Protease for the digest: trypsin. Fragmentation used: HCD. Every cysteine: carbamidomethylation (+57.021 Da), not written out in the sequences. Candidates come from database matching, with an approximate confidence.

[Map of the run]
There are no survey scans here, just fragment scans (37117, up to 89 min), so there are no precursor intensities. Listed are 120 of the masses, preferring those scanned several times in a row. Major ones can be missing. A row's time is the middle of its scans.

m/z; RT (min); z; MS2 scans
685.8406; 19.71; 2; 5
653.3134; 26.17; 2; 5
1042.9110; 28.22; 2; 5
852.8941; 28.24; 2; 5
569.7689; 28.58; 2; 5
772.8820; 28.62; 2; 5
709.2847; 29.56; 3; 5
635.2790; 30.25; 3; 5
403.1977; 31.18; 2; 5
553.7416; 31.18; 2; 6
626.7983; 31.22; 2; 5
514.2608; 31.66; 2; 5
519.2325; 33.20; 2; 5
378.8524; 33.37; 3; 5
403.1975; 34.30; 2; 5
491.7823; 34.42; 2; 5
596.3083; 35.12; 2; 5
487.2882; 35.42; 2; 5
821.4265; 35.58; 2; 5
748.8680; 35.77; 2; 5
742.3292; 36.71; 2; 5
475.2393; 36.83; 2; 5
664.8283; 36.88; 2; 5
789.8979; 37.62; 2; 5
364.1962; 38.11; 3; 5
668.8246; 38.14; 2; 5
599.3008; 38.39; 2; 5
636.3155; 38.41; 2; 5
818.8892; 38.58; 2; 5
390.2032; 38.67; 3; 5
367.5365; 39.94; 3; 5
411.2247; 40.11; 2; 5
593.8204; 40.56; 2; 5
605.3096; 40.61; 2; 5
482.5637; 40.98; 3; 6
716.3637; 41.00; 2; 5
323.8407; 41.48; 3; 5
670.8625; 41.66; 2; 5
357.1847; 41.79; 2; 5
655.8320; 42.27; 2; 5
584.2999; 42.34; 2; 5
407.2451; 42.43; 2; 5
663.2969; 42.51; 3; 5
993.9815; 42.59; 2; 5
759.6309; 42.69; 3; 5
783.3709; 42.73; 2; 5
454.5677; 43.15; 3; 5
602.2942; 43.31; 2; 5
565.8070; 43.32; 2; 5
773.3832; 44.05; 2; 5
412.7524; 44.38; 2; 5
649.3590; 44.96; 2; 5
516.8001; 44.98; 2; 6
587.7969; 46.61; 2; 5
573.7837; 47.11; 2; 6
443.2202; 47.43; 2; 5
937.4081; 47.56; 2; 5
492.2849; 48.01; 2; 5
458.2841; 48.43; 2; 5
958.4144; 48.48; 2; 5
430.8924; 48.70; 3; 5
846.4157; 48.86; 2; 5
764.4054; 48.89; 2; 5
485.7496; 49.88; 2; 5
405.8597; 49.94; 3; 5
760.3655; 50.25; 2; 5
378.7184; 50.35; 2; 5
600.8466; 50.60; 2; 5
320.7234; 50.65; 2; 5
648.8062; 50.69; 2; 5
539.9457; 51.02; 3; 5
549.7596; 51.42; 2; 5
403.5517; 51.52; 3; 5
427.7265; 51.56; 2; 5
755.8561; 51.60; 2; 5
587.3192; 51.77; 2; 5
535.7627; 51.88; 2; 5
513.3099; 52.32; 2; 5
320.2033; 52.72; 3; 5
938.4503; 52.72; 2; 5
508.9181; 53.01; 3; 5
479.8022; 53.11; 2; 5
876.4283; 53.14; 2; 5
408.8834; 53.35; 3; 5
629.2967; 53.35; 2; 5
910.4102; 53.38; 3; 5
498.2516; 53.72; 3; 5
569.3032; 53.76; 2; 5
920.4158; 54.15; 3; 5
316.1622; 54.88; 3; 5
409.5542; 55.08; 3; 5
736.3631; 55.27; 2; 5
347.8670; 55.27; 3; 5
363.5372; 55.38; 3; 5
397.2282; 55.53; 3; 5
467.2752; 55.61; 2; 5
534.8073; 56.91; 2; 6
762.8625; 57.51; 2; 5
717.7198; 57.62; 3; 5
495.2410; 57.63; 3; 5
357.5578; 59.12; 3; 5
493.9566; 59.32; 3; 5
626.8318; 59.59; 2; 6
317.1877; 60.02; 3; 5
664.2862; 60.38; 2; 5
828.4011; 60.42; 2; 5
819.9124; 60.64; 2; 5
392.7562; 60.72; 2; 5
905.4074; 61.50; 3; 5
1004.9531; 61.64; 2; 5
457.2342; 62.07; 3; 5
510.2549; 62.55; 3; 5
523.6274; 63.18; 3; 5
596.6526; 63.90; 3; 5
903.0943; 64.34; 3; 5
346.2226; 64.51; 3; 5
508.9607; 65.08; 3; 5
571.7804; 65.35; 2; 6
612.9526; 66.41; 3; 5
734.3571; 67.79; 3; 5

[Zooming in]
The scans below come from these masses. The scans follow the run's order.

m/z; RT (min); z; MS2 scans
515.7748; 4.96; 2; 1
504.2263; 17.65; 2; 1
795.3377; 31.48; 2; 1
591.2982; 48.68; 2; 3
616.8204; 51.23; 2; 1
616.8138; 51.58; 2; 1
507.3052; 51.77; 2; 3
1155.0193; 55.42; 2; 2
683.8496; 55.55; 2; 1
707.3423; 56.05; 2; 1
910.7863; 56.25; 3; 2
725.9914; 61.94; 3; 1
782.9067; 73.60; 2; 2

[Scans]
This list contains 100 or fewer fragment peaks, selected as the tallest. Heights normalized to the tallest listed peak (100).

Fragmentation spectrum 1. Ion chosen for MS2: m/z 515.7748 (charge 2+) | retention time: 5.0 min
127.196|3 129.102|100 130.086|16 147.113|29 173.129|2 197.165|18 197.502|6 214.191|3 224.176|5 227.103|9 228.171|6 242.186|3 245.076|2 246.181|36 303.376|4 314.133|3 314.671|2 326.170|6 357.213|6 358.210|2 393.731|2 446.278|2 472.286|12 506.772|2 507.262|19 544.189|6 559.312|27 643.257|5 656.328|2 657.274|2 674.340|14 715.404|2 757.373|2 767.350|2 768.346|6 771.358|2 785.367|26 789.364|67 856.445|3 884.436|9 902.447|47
Labelled peaks: 147.113 (y1 +K), 246.181 (y2 +V), 559.312 (y5 +SPE), 674.340 (y6 +D), 789.364 (y7 +D), 902.447 (y8 +I), 242.186 (b2 +KI), 357.213 (b3 +D), 656.328 (b6 +DSP), 785.367 (b7 +E), 884.436 (b8 +V), 129.102 (y1-H2O), 130.086 (y1-NH3), 228.171 (y2-H2O), 771.358 (y7-H2O), 224.176 (b2-H2O), 767.350 (b7-H2O), 768.346 (b7-NH3), 214.191 (a2), 757.373 (a7), 856.445 (a8), 506.772 (prec-H2O²⁺), 507.262 (prec-NH3²⁺), 227.103 (internal PE), 314.133 (internal SPE), 326.170 (internal PEV)
Match: KIDDSPEVK
Conf.: 99%

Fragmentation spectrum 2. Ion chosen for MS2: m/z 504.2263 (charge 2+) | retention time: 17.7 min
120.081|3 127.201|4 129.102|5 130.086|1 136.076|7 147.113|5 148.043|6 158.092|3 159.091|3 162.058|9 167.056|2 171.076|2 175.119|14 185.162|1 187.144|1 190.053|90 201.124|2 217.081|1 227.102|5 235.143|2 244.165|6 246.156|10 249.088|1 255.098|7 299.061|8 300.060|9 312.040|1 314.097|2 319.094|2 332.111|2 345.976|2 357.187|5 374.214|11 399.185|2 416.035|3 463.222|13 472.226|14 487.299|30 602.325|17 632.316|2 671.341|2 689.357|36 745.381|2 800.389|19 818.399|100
Labelled peaks: 175.119 (y1 +R), 246.156 (y2 +A), 374.214 (y3 +Q), 487.299 (y4 +L), 602.325 (y5 +D), 689.357 (y6 +S), 818.399 (y7 +E), 190.053 (b1 +[Acetyl]-M[Oxidation]), 319.094 (b2 +E), 158.092 (y1-NH3), 357.187 (y3-NH3), 671.341 (y6-H2O), 800.389 (y7-H2O), 255.098 (b2-CH4SO), 162.058 (a1), 472.226 (prec-CH4SO²⁺), 217.081 (internal ES), 314.097 (internal ESD-H2O), 332.111 (internal ESD)
Match: [Acetyl]-M[Oxidation]ESDLQAR
Conf.: 99%

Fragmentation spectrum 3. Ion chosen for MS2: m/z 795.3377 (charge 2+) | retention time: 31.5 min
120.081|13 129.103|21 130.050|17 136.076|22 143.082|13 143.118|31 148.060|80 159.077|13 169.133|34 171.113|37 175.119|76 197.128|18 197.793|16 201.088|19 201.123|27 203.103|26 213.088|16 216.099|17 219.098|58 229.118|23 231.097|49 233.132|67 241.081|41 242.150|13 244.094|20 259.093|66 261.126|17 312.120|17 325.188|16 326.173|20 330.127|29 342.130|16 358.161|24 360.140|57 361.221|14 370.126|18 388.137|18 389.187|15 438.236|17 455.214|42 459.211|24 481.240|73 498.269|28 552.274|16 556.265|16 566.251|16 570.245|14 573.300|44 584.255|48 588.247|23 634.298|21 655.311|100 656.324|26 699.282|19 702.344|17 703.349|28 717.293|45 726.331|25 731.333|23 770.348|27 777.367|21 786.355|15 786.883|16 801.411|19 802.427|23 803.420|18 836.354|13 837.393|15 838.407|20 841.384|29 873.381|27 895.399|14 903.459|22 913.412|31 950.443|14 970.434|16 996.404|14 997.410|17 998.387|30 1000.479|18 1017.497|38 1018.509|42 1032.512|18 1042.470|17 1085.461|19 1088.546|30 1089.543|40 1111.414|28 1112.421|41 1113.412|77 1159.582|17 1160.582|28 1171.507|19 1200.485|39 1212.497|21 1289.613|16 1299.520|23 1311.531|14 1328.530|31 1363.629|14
Labelled peaks: 148.060 (y1 +E), 219.098 (y2 +A), 873.381 (y8), 231.097 (b2 +TE), 360.140 (b3 +E), 459.211 (b4 +V), 588.247 (b5 +E), 717.293 (b6 +E), 913.412 (b8 +PV), 1042.470 (b9 +E), 1171.507 (b10 +E), 130.050 (y1-H2O), 201.088 (y2-H2O), 213.088 (b2-H2O), 342.130 (b3-H2O), 570.245 (b5-H2O), 699.282 (b6-H2O), 895.399 (b8-H2O), 203.103 (a2), 312.120 (internal EEA-H2O), 326.173 (internal EPV), 330.127 (internal EEA), 358.161 (internal EEV), 370.126 (internal EEE-H2O), 388.137 (internal EEE), 455.214 (internal VEEP), 584.255 (internal PVEEE)
Match: TEEVEEPVEEEAAE
Conf.: 99%

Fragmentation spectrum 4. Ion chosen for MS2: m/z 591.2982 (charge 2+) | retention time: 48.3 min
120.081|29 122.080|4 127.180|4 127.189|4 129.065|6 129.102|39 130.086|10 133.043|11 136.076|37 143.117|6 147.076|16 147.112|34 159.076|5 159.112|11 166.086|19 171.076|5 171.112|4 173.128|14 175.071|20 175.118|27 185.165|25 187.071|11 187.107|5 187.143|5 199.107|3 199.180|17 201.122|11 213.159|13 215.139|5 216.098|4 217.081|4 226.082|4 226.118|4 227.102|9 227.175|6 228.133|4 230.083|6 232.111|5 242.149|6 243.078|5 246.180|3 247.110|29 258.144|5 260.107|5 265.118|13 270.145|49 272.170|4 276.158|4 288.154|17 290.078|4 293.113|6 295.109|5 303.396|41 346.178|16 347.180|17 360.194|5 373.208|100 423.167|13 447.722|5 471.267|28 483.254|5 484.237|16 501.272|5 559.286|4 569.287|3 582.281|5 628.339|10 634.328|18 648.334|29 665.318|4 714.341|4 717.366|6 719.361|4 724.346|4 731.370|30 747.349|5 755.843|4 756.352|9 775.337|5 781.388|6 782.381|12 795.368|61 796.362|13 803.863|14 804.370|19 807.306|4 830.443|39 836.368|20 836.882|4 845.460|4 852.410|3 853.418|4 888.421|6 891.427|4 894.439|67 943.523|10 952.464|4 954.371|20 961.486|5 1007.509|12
Labelled peaks: 147.112 (y1 +K), 276.158 (y2 +E), 373.208 (y3 +P), 648.334 (y5 +FQ), 795.368 (y6 +M[Oxidation]), 894.439 (y7 +V), 447.722 (y7²⁺), 175.071 (b2 +SS), 288.154 (b3 +I), 129.102 (y1-H2O), 130.086 (y1-NH3), 258.144 (y2-H2O), 483.254 (y4-H2O), 484.237 (y4-NH3), 731.370 (y6-CH4SO), 830.443 (y7-CH4SO), 943.523 (y8-CH4SO), 270.145 (b3-H2O), 888.421 (b8-H2O), 147.076 (a2), 360.194 (internal IVM[Oxidation]), 423.167 (internal M[Oxidation]FQ), 120.081 (immonium F)
Match: SSIVM[Oxidation]FQPEK
Conf.: 99%

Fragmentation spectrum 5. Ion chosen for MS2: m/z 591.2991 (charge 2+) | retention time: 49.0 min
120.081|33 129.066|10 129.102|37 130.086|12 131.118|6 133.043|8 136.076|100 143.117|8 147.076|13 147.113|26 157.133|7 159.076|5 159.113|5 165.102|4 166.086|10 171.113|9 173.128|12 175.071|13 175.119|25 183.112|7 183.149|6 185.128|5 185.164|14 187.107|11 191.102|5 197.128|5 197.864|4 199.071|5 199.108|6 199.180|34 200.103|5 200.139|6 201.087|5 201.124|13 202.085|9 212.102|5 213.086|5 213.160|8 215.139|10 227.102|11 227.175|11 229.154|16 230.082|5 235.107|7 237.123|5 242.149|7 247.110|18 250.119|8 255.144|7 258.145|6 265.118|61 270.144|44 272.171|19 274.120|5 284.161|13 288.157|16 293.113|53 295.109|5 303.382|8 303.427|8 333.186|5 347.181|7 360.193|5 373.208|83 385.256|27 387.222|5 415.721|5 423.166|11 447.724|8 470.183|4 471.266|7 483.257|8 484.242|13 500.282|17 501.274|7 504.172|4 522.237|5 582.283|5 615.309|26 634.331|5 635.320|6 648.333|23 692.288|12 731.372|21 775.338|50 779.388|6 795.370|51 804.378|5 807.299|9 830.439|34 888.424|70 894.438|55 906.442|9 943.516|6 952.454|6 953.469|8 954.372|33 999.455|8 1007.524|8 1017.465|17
Same precursor as scan 4. Recurring here: scan 4's b2, b3, y1, y3, y5, y6, y7 and y7²⁺.
Labelled peaks: 147.113 (y1 +K), 373.208 (y3 +PE), 648.333 (y5 +FQ), 795.370 (y6 +M[Oxidation]), 894.438 (y7 +V), 447.724 (y7²⁺), 1007.524 (y8 +I), 175.071 (b2 +SS), 288.157 (b3 +I), 387.222 (b4 +V), 906.442 (b8), 129.102 (y1-H2O), 130.086 (y1-NH3), 258.145 (y2-H2O), 483.257 (y4-H2O), 484.242 (y4-NH3), 731.372 (y6-CH4SO), 830.439 (y7-CH4SO), 415.721 (y7-CH4SO²⁺), 270.144 (b3-H2O), 888.424 (b8-H2O), 1017.465 (b9-H2O), 147.076 (a2), 360.193 (internal IVM[Oxidation]), 423.166 (internal M[Oxidation]FQ), 522.237 (internal VM[Oxidation]FQ), 120.081 (immonium F)
Match: SSIVM[Oxidation]FQPEK
Conf.: 99%
Probably co-isolated: YELCDDLPR, 2+, precursor 590.77. Ions: 175.119 (y1), 272.171 (y2), 293.113 (b2), 385.256 (y3), 500.282 (y4), 615.309 (y5), 775.338 (y6)

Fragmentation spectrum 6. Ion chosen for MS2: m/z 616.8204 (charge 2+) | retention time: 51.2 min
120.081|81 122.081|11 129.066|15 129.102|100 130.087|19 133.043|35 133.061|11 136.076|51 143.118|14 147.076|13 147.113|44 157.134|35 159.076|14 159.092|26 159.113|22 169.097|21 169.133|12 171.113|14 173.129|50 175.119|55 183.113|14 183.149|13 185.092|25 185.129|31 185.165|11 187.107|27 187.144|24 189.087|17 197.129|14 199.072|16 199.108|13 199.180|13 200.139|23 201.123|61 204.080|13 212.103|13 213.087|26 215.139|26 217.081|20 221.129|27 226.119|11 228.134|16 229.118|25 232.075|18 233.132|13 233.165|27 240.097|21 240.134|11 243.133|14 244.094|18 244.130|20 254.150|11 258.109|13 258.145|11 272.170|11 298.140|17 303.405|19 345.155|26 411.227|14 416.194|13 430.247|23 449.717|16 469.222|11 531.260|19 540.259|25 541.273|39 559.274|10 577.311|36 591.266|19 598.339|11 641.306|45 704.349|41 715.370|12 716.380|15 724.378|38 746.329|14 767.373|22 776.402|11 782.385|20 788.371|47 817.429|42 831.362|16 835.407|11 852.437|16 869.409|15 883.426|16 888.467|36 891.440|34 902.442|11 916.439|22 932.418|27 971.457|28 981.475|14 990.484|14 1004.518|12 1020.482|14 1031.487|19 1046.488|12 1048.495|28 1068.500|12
Labelled peaks: 147.113 (y1 +K), 591.266 (y5), 704.349 (y6 +I), 817.429 (y7 +I), 888.467 (y8 +A), 1048.495 (y9 +C), 185.129 (b2 +LA), 345.155 (b3 +C), 416.194 (b4 +A), 129.102 (y1-H2O), 130.087 (y1-NH3), 258.145 (y2-H2O), 1031.487 (y9-NH3), 1068.500 (b10-H2O), 157.134 (a2), 133.043 (immonium C(cam))
Match: LACAIIEDAEK
Conf.: 90%

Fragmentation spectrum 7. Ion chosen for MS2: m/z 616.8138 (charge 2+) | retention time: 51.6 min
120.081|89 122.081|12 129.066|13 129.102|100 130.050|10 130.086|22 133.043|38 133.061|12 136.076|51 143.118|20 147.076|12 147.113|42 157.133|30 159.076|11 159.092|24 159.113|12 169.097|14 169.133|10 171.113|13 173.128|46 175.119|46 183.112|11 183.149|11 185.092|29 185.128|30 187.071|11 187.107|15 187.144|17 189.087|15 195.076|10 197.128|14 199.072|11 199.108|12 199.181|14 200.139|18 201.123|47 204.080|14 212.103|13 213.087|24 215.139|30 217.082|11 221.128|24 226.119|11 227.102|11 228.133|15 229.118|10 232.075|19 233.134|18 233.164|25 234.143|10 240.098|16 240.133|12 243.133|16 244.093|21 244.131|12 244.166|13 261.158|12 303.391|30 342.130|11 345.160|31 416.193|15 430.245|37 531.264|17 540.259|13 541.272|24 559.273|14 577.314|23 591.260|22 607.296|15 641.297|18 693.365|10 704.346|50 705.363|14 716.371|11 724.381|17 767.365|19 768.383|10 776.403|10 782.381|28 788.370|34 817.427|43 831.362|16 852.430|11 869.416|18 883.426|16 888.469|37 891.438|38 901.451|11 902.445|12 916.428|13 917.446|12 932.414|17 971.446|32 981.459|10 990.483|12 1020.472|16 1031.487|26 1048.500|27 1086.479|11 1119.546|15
The same precursor as scan 6 and at about the same time. The peaks in common include scan 6's b3, b4, y1, y5, y6, y7, y8 and y9.
Labelled peaks: 147.113 (y1 +K), 591.260 (y5), 704.346 (y6 +I), 817.427 (y7 +I), 888.469 (y8 +A), 1048.500 (y9 +C), 1119.546 (y10 +A), 185.128 (b2 +LA), 345.160 (b3 +C), 416.193 (b4 +A), 129.102 (y1-H2O), 130.086 (y1-NH3), 157.133 (a2), 133.043 (immonium C(cam))
Match: LACAIIEDAEK
Conf.: 99%

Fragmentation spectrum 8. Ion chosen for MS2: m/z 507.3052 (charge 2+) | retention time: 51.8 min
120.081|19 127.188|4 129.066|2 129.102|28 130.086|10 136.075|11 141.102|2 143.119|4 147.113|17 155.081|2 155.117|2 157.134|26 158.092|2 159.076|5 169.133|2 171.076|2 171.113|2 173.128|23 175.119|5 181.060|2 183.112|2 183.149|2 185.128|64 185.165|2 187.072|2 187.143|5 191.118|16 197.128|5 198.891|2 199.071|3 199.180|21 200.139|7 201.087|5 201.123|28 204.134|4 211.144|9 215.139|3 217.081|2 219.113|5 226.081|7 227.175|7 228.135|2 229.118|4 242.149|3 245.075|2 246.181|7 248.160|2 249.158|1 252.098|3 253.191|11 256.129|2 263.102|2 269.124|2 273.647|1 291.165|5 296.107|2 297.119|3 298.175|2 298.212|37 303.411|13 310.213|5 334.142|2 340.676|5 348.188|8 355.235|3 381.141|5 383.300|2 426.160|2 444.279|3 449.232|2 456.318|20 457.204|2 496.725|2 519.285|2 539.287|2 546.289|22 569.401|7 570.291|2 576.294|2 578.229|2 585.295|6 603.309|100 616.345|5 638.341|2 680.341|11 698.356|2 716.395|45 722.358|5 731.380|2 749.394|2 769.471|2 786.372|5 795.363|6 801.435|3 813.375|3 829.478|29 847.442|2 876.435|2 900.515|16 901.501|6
Labelled peaks: 147.113 (y1 +K), 204.134 (y2 +G), 291.165 (y3 +S), 348.188 (y4 +G), 449.232 (y5 +T), 546.289 (y6 +P), 273.647 (y6²⁺), 603.309 (y7 +G), 716.395 (y8 +I), 829.478 (y9 +L), 900.515 (y10 +A), 185.128 (b2 +IA), 298.212 (b3 +L), 129.102 (y1-H2O), 130.086 (y1-NH3), 585.295 (y7-H2O), 157.134 (a2), 143.119 (internal IG-CO), 155.081 (internal GP), 159.076 (internal TG), 171.113 (internal IG), 199.180 (internal LI-CO), 227.175 (internal LI), 256.129 (internal GPT), 355.235 (internal ALIG)
Match: IALIGPTGSGK
Conf.: 99%

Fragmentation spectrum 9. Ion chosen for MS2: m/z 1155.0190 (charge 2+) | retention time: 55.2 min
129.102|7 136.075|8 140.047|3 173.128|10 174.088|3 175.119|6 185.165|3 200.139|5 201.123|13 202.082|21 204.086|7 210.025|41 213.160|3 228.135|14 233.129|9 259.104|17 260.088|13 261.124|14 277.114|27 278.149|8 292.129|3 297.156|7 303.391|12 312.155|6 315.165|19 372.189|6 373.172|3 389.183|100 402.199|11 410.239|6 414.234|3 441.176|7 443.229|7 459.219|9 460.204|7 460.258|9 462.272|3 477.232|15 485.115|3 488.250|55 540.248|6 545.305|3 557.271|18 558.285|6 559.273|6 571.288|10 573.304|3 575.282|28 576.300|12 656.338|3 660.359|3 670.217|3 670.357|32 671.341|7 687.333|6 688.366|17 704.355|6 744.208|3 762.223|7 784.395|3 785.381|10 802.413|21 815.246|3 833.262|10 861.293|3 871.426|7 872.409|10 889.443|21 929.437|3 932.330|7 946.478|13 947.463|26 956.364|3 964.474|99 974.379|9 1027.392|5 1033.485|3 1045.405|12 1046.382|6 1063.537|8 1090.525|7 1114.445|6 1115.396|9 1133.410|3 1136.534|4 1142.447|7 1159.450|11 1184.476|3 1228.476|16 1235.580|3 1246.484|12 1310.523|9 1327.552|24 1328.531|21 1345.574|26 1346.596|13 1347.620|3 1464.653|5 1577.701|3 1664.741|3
Labelled peaks: nothing assigned
Match: unidentified

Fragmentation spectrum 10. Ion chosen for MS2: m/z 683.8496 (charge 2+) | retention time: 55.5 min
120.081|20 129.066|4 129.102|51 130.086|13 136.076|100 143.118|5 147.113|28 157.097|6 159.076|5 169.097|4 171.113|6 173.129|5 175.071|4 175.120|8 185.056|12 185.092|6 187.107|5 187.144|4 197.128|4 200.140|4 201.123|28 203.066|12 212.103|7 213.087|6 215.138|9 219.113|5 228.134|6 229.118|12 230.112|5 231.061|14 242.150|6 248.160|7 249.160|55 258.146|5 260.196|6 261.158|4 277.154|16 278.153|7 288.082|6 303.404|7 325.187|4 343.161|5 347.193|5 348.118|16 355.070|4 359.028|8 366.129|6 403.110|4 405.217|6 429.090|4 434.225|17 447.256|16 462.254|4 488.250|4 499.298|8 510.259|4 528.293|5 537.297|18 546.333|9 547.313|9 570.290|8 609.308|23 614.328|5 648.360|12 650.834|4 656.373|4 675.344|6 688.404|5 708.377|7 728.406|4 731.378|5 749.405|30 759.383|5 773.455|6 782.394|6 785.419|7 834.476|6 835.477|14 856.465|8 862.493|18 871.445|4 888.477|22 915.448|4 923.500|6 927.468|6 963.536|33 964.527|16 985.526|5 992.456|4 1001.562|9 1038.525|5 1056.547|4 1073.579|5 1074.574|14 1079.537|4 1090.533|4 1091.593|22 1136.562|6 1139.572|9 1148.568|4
Labelled peaks: 147.113 (y1 +K), 248.160 (y2 +T), 447.256 (y4 +AQ), 773.455 (y7 +NLV), 888.477 (y8 +D), 1001.562 (y9 +I), 203.066 (b2 +DS), 366.129 (b3 +Y), 129.102 (y1-H2O), 130.086 (y1-NH3), 871.445 (y8-NH3), 185.056 (b2-H2O), 348.118 (b3-H2O), 175.071 (a2), 343.161 (internal IDN), 136.076 (immonium Y)
Match: DSYIDNLVAQTK
Conf.: 99%

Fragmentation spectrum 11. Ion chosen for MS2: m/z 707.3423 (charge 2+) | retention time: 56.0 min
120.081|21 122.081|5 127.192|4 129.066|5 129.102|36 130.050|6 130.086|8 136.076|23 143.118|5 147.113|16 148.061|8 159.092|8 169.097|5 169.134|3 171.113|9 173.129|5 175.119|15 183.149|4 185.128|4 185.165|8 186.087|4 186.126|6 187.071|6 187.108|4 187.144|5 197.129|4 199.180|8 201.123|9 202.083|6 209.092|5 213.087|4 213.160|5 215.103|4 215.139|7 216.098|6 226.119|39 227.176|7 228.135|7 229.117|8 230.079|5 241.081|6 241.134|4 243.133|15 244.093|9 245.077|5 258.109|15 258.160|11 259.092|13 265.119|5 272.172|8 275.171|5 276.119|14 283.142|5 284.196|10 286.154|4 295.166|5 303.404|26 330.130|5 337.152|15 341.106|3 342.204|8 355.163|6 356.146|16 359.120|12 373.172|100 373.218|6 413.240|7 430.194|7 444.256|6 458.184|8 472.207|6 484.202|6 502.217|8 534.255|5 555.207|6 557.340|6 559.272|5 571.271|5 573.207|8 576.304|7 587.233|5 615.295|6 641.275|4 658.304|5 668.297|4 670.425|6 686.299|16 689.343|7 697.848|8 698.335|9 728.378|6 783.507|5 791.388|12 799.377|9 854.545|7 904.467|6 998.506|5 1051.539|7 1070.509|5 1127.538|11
Labelled peaks: 148.061 (y1 +E), 276.119 (y2 +Q), 373.172 (y3 +P), 502.217 (y4 +E), 615.295 (y5 +I), 728.378 (y6 +I), 244.093 (b3 +GGE), 359.120 (b4 +D), 458.184 (b5 +V), 573.207 (b6 +D), 686.299 (b7 +I), 799.377 (b8 +I), 130.050 (y1-H2O), 258.109 (y2-H2O), 259.092 (y2-NH3), 355.163 (y3-H2O), 356.146 (y3-NH3), 484.202 (y4-H2O), 341.106 (b4-H2O), 555.207 (b6-H2O), 668.297 (b7-H2O), 216.098 (a3), 430.194 (a5), 658.304 (a7), 698.335 (prec-H2O²⁺), 330.130 (internal DVD), 342.204 (internal DII)
Match: GGEDVDIIIEPQE
Conf.: 99%

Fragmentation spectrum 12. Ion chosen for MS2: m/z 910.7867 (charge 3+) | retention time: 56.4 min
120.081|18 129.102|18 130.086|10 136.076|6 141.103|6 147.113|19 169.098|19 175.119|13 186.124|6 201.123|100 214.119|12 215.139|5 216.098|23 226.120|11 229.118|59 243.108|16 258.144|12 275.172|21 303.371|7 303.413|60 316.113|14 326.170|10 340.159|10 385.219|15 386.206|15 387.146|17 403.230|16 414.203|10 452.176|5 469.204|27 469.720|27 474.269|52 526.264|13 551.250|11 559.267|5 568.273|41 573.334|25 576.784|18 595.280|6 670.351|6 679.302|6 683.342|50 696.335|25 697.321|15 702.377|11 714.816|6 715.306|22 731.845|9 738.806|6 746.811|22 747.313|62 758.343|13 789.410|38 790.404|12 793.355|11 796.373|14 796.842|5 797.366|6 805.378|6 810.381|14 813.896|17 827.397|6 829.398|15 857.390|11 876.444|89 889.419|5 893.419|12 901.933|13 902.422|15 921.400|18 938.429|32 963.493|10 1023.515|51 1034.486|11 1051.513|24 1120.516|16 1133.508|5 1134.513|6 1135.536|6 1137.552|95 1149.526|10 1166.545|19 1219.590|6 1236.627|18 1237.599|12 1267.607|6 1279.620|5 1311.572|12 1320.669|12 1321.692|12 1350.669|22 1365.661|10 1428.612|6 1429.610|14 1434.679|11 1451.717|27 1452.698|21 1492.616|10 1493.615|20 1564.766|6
Labelled peaks: 147.113 (y1 +K), 275.172 (y2 +Q), 403.230 (y3 +Q), 474.269 (y4 +A), 573.334 (y5 +V), 702.377 (y6 +E), 789.410 (y7 +S), 876.444 (y8 +S), 1023.515 (y9 +F), 1137.552 (y10 +N), 1236.627 (y11 +V), 1350.669 (y12 +N), 1451.717 (y13 +T), 229.118 (b2 +DI), 326.170 (b3 +P), 568.273 (b6 +AGN), 697.321 (b7 +E), 796.373 (b8 +V), 1166.545 (b11 +QNQ), 1279.620 (b12 +I), 129.102 (y1-H2O), 130.086 (y1-NH3), 258.144 (y2-NH3), 385.219 (y3-H2O), 386.206 (y3-NH3), 1120.516 (y10-NH3), 1219.590 (y11-NH3), 1434.679 (y13-NH3), 551.250 (b6-NH3), 679.302 (b7-H2O), 1149.526 (b11-NH3), 201.123 (a2), 141.103 (internal PA-CO), 169.098 (internal PA), 186.124 (internal NV-CO), 214.119 (internal NV), 215.139 (internal IT), 216.098 (internal TN), 226.120 (internal PAG), 243.108 (internal QN), 340.159 (internal PAGN), 469.204 (internal PAGNE), 120.081 (immonium F)
Match: DIPAGNEVQNQITNVNFSSEVAQQK
Conf.: 99%

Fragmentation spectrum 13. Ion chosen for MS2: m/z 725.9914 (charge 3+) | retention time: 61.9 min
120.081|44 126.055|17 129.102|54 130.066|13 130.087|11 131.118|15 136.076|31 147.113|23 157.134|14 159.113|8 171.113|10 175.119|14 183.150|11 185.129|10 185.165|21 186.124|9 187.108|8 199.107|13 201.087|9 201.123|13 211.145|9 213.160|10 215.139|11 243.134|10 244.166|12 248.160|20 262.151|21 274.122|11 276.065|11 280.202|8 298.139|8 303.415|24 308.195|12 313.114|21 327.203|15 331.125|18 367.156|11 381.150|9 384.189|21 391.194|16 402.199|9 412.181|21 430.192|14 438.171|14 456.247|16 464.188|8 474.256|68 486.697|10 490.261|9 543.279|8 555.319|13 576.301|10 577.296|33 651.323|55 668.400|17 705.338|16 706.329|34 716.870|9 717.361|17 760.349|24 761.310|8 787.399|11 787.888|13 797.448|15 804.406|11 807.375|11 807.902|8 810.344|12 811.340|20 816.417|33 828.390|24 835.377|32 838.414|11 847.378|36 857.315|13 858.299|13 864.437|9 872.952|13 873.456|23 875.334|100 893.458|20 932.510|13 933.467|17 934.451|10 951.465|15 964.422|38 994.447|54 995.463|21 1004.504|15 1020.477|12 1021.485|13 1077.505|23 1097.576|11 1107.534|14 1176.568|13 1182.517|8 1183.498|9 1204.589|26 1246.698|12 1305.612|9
Labelled peaks: 147.113 (y1 +K), 248.160 (y2 +T), 474.256 (y4 +PE), 760.349 (y7 +GND), 847.378 (y8 +S), 994.447 (y9 +F), 1107.534 (y10 +I), 1204.589 (y11 +P), 651.323 (y12²⁺ +P), 199.107 (b2 +TP), 875.334 (b8), 1182.517 (b11 +PPI), 129.102 (y1-H2O), 130.087 (y1-NH3), 456.247 (y4-H2O), 811.340 (b8-CH4SO), 171.113 (a2), 308.195 (internal PPI), 120.081 (immonium F)
Match: TPGDM[Oxidation]GWNPPIFSGNDPETK
Conf.: 98%
Probably co-isolated: ESNVLPTKEVIEEESVESR, 3+, precursor 725.37. Ions: 175.119 (y1), 262.151 (y2), 331.125 (b3), 391.194 (y3), 430.192 (b4), 490.261 (y4), 543.279 (b5), 577.296 (y5), 835.377 (y7), 964.422 (y8), 1077.505 (y9), 1176.568 (y10), 1305.612 (y11)

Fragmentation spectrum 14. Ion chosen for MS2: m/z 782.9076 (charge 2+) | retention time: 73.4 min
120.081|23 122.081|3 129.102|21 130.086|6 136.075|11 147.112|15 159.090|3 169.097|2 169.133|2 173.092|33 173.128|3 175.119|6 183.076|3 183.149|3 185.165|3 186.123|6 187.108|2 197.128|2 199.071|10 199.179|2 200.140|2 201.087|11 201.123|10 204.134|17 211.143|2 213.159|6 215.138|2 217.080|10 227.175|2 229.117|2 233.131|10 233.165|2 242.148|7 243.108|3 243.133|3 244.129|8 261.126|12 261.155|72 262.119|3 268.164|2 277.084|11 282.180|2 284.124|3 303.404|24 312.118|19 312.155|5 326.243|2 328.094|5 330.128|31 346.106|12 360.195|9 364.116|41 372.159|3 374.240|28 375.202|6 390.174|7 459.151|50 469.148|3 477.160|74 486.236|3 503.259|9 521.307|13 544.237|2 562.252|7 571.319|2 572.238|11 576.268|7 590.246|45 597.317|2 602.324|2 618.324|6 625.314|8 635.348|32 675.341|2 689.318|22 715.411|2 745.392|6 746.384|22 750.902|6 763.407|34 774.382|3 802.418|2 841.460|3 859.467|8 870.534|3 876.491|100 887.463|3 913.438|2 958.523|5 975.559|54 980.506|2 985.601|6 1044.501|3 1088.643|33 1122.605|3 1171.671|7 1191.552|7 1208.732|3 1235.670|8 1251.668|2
Labelled peaks: 147.112 (y1 +K), 204.134 (y2 +G), 261.155 (y3 +G), 374.240 (y4 +I), 521.307 (y5 +F), 635.348 (y6 +N), 763.407 (y7 +Q), 876.491 (y8 +L), 975.559 (y9 +V), 1088.643 (y10 +L), 1235.670 (y11 +M[Oxidation]), 201.087 (b2 +[Acetyl]-AS), 330.128 (b3 +E), 477.160 (b4 +M[Oxidation]), 590.246 (b5 +L), 689.318 (b6 +V), 1044.501 (b9 +LQN), 129.102 (y1-H2O), 130.086 (y1-NH3), 186.123 (y2-H2O), 187.108 (y2-NH3), 244.129 (y3-NH3), 618.324 (y6-NH3), 746.384 (y7-NH3), 859.467 (y8-NH3), 183.076 (b2-H2O), 312.118 (b3-H2O), 459.151 (b4-H2O), 572.238 (b5-H2O), 625.314 (b6-CH4SO), 913.438 (b8-NH3), 980.506 (b9-CH4SO), 173.092 (a2), 562.252 (a5), 750.902 (prec-CH4SO²⁺), 774.382 (prec-NH3²⁺), 185.165 (internal LV-CO), 199.071 (internal SE-H2O), 213.159 (internal LV), 217.080 (internal SE), 233.131 (internal M[Oxidation]L-CO), 242.148 (internal LQ), 243.108 (internal QN), 261.126 (internal M[Oxidation]L), 262.119 (internal NF), 277.084 (internal EM[Oxidation]), 326.243 (internal LVL), 346.106 (internal SEM[Oxidation]-H2O), 360.195 (internal M[Oxidation]LV), 364.116 (internal SEM[Oxidation]), 375.202 (internal NFI), 390.174 (internal QNF), 503.259 (internal LQNF), 120.081 (immonium F)
Match: [Acetyl]-ASEM[Oxidation]LVLQNFIGGK
Conf.: 99%

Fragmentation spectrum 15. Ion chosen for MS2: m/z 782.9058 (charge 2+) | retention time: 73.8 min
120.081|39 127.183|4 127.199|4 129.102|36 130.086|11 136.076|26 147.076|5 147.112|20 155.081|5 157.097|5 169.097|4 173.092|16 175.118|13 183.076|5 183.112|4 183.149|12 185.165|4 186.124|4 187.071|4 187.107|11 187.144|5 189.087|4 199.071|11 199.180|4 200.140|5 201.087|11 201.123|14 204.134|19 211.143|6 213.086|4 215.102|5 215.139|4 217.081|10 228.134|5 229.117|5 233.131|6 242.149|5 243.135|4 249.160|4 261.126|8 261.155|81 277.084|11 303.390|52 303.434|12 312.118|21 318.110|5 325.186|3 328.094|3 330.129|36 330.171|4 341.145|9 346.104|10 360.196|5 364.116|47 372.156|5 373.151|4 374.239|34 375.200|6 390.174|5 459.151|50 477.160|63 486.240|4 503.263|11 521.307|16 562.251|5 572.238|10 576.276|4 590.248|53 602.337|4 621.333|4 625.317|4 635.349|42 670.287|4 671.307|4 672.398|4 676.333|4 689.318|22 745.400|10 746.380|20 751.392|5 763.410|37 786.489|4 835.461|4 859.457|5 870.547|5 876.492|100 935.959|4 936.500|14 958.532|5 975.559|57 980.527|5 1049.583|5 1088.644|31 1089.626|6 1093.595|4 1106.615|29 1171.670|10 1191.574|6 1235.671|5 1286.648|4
Same precursor as scan 14 and at about the same time. Shared peaks include that scan's y4, y5, y6, y7, y8, y9, y10 and y11.
Labelled peaks: 147.112 (y1 +K), 204.134 (y2 +G), 261.155 (y3 +G), 374.239 (y4 +I), 521.307 (y5 +F), 635.349 (y6 +N), 763.410 (y7 +Q), 876.492 (y8 +L), 975.559 (y9 +V), 1088.644 (y10 +L), 1235.671 (y11 +M[Oxidation]), 201.087 (b2 +[Acetyl]-AS), 330.129 (b3 +E), 477.160 (b4 +M[Oxidation]), 590.248 (b5 +L), 689.318 (b6 +V), 1191.574 (b10), 129.102 (y1-H2O), 130.086 (y1-NH3), 186.124 (y2-H2O), 187.107 (y2-NH3), 746.380 (y7-NH3), 958.532 (y9-NH3), 183.076 (b2-H2O), 312.118 (b3-H2O), 459.151 (b4-H2O), 572.238 (b5-H2O), 625.317 (b6-CH4SO), 671.307 (b6-H2O), 1286.648 (b11-H2O), 173.092 (a2), 562.251 (a5), 189.087 (internal SE-CO), 199.071 (internal SE-H2O), 217.081 (internal SE), 228.134 (internal IGG), 233.131 (internal M[Oxidation]L-CO), 242.149 (internal LQ), 261.126 (internal M[Oxidation]L), 277.084 (internal EM[Oxidation]), 346.104 (internal SEM[Oxidation]-H2O), 360.196 (internal M[Oxidation]LV), 364.116 (internal SEM[Oxidation]), 375.200 (internal NFI), 390.174 (internal QNF), 503.263 (internal LQNF), 120.081 (immonium F)
Match: [Acetyl]-ASEM[Oxidation]LVLQNFIGGK
Conf.: 99%

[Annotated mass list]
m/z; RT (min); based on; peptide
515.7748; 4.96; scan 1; KIDDSPEVK
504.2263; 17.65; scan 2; [Acetyl]-M[Oxidation]ESDLQAR
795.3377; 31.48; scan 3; TEEVEEPVEEEAAE
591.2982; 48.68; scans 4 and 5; SSIVM[Oxidation]FQPEK
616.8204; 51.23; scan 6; LACAIIEDAEK
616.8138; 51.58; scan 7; LACAIIEDAEK
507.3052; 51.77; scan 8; IALIGPTGSGK
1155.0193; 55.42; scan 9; unassigned
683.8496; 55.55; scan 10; DSYIDNLVAQTK
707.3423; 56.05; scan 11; GGEDVDIIIEPQE
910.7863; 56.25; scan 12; DIPAGNEVQNQITNVNFSSEVAQQK
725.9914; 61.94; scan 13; TPGDM[Oxidation]GWNPPIFSGNDPETK
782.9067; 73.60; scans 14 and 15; [Acetyl]-ASEM[Oxidation]LVLQNFIGGK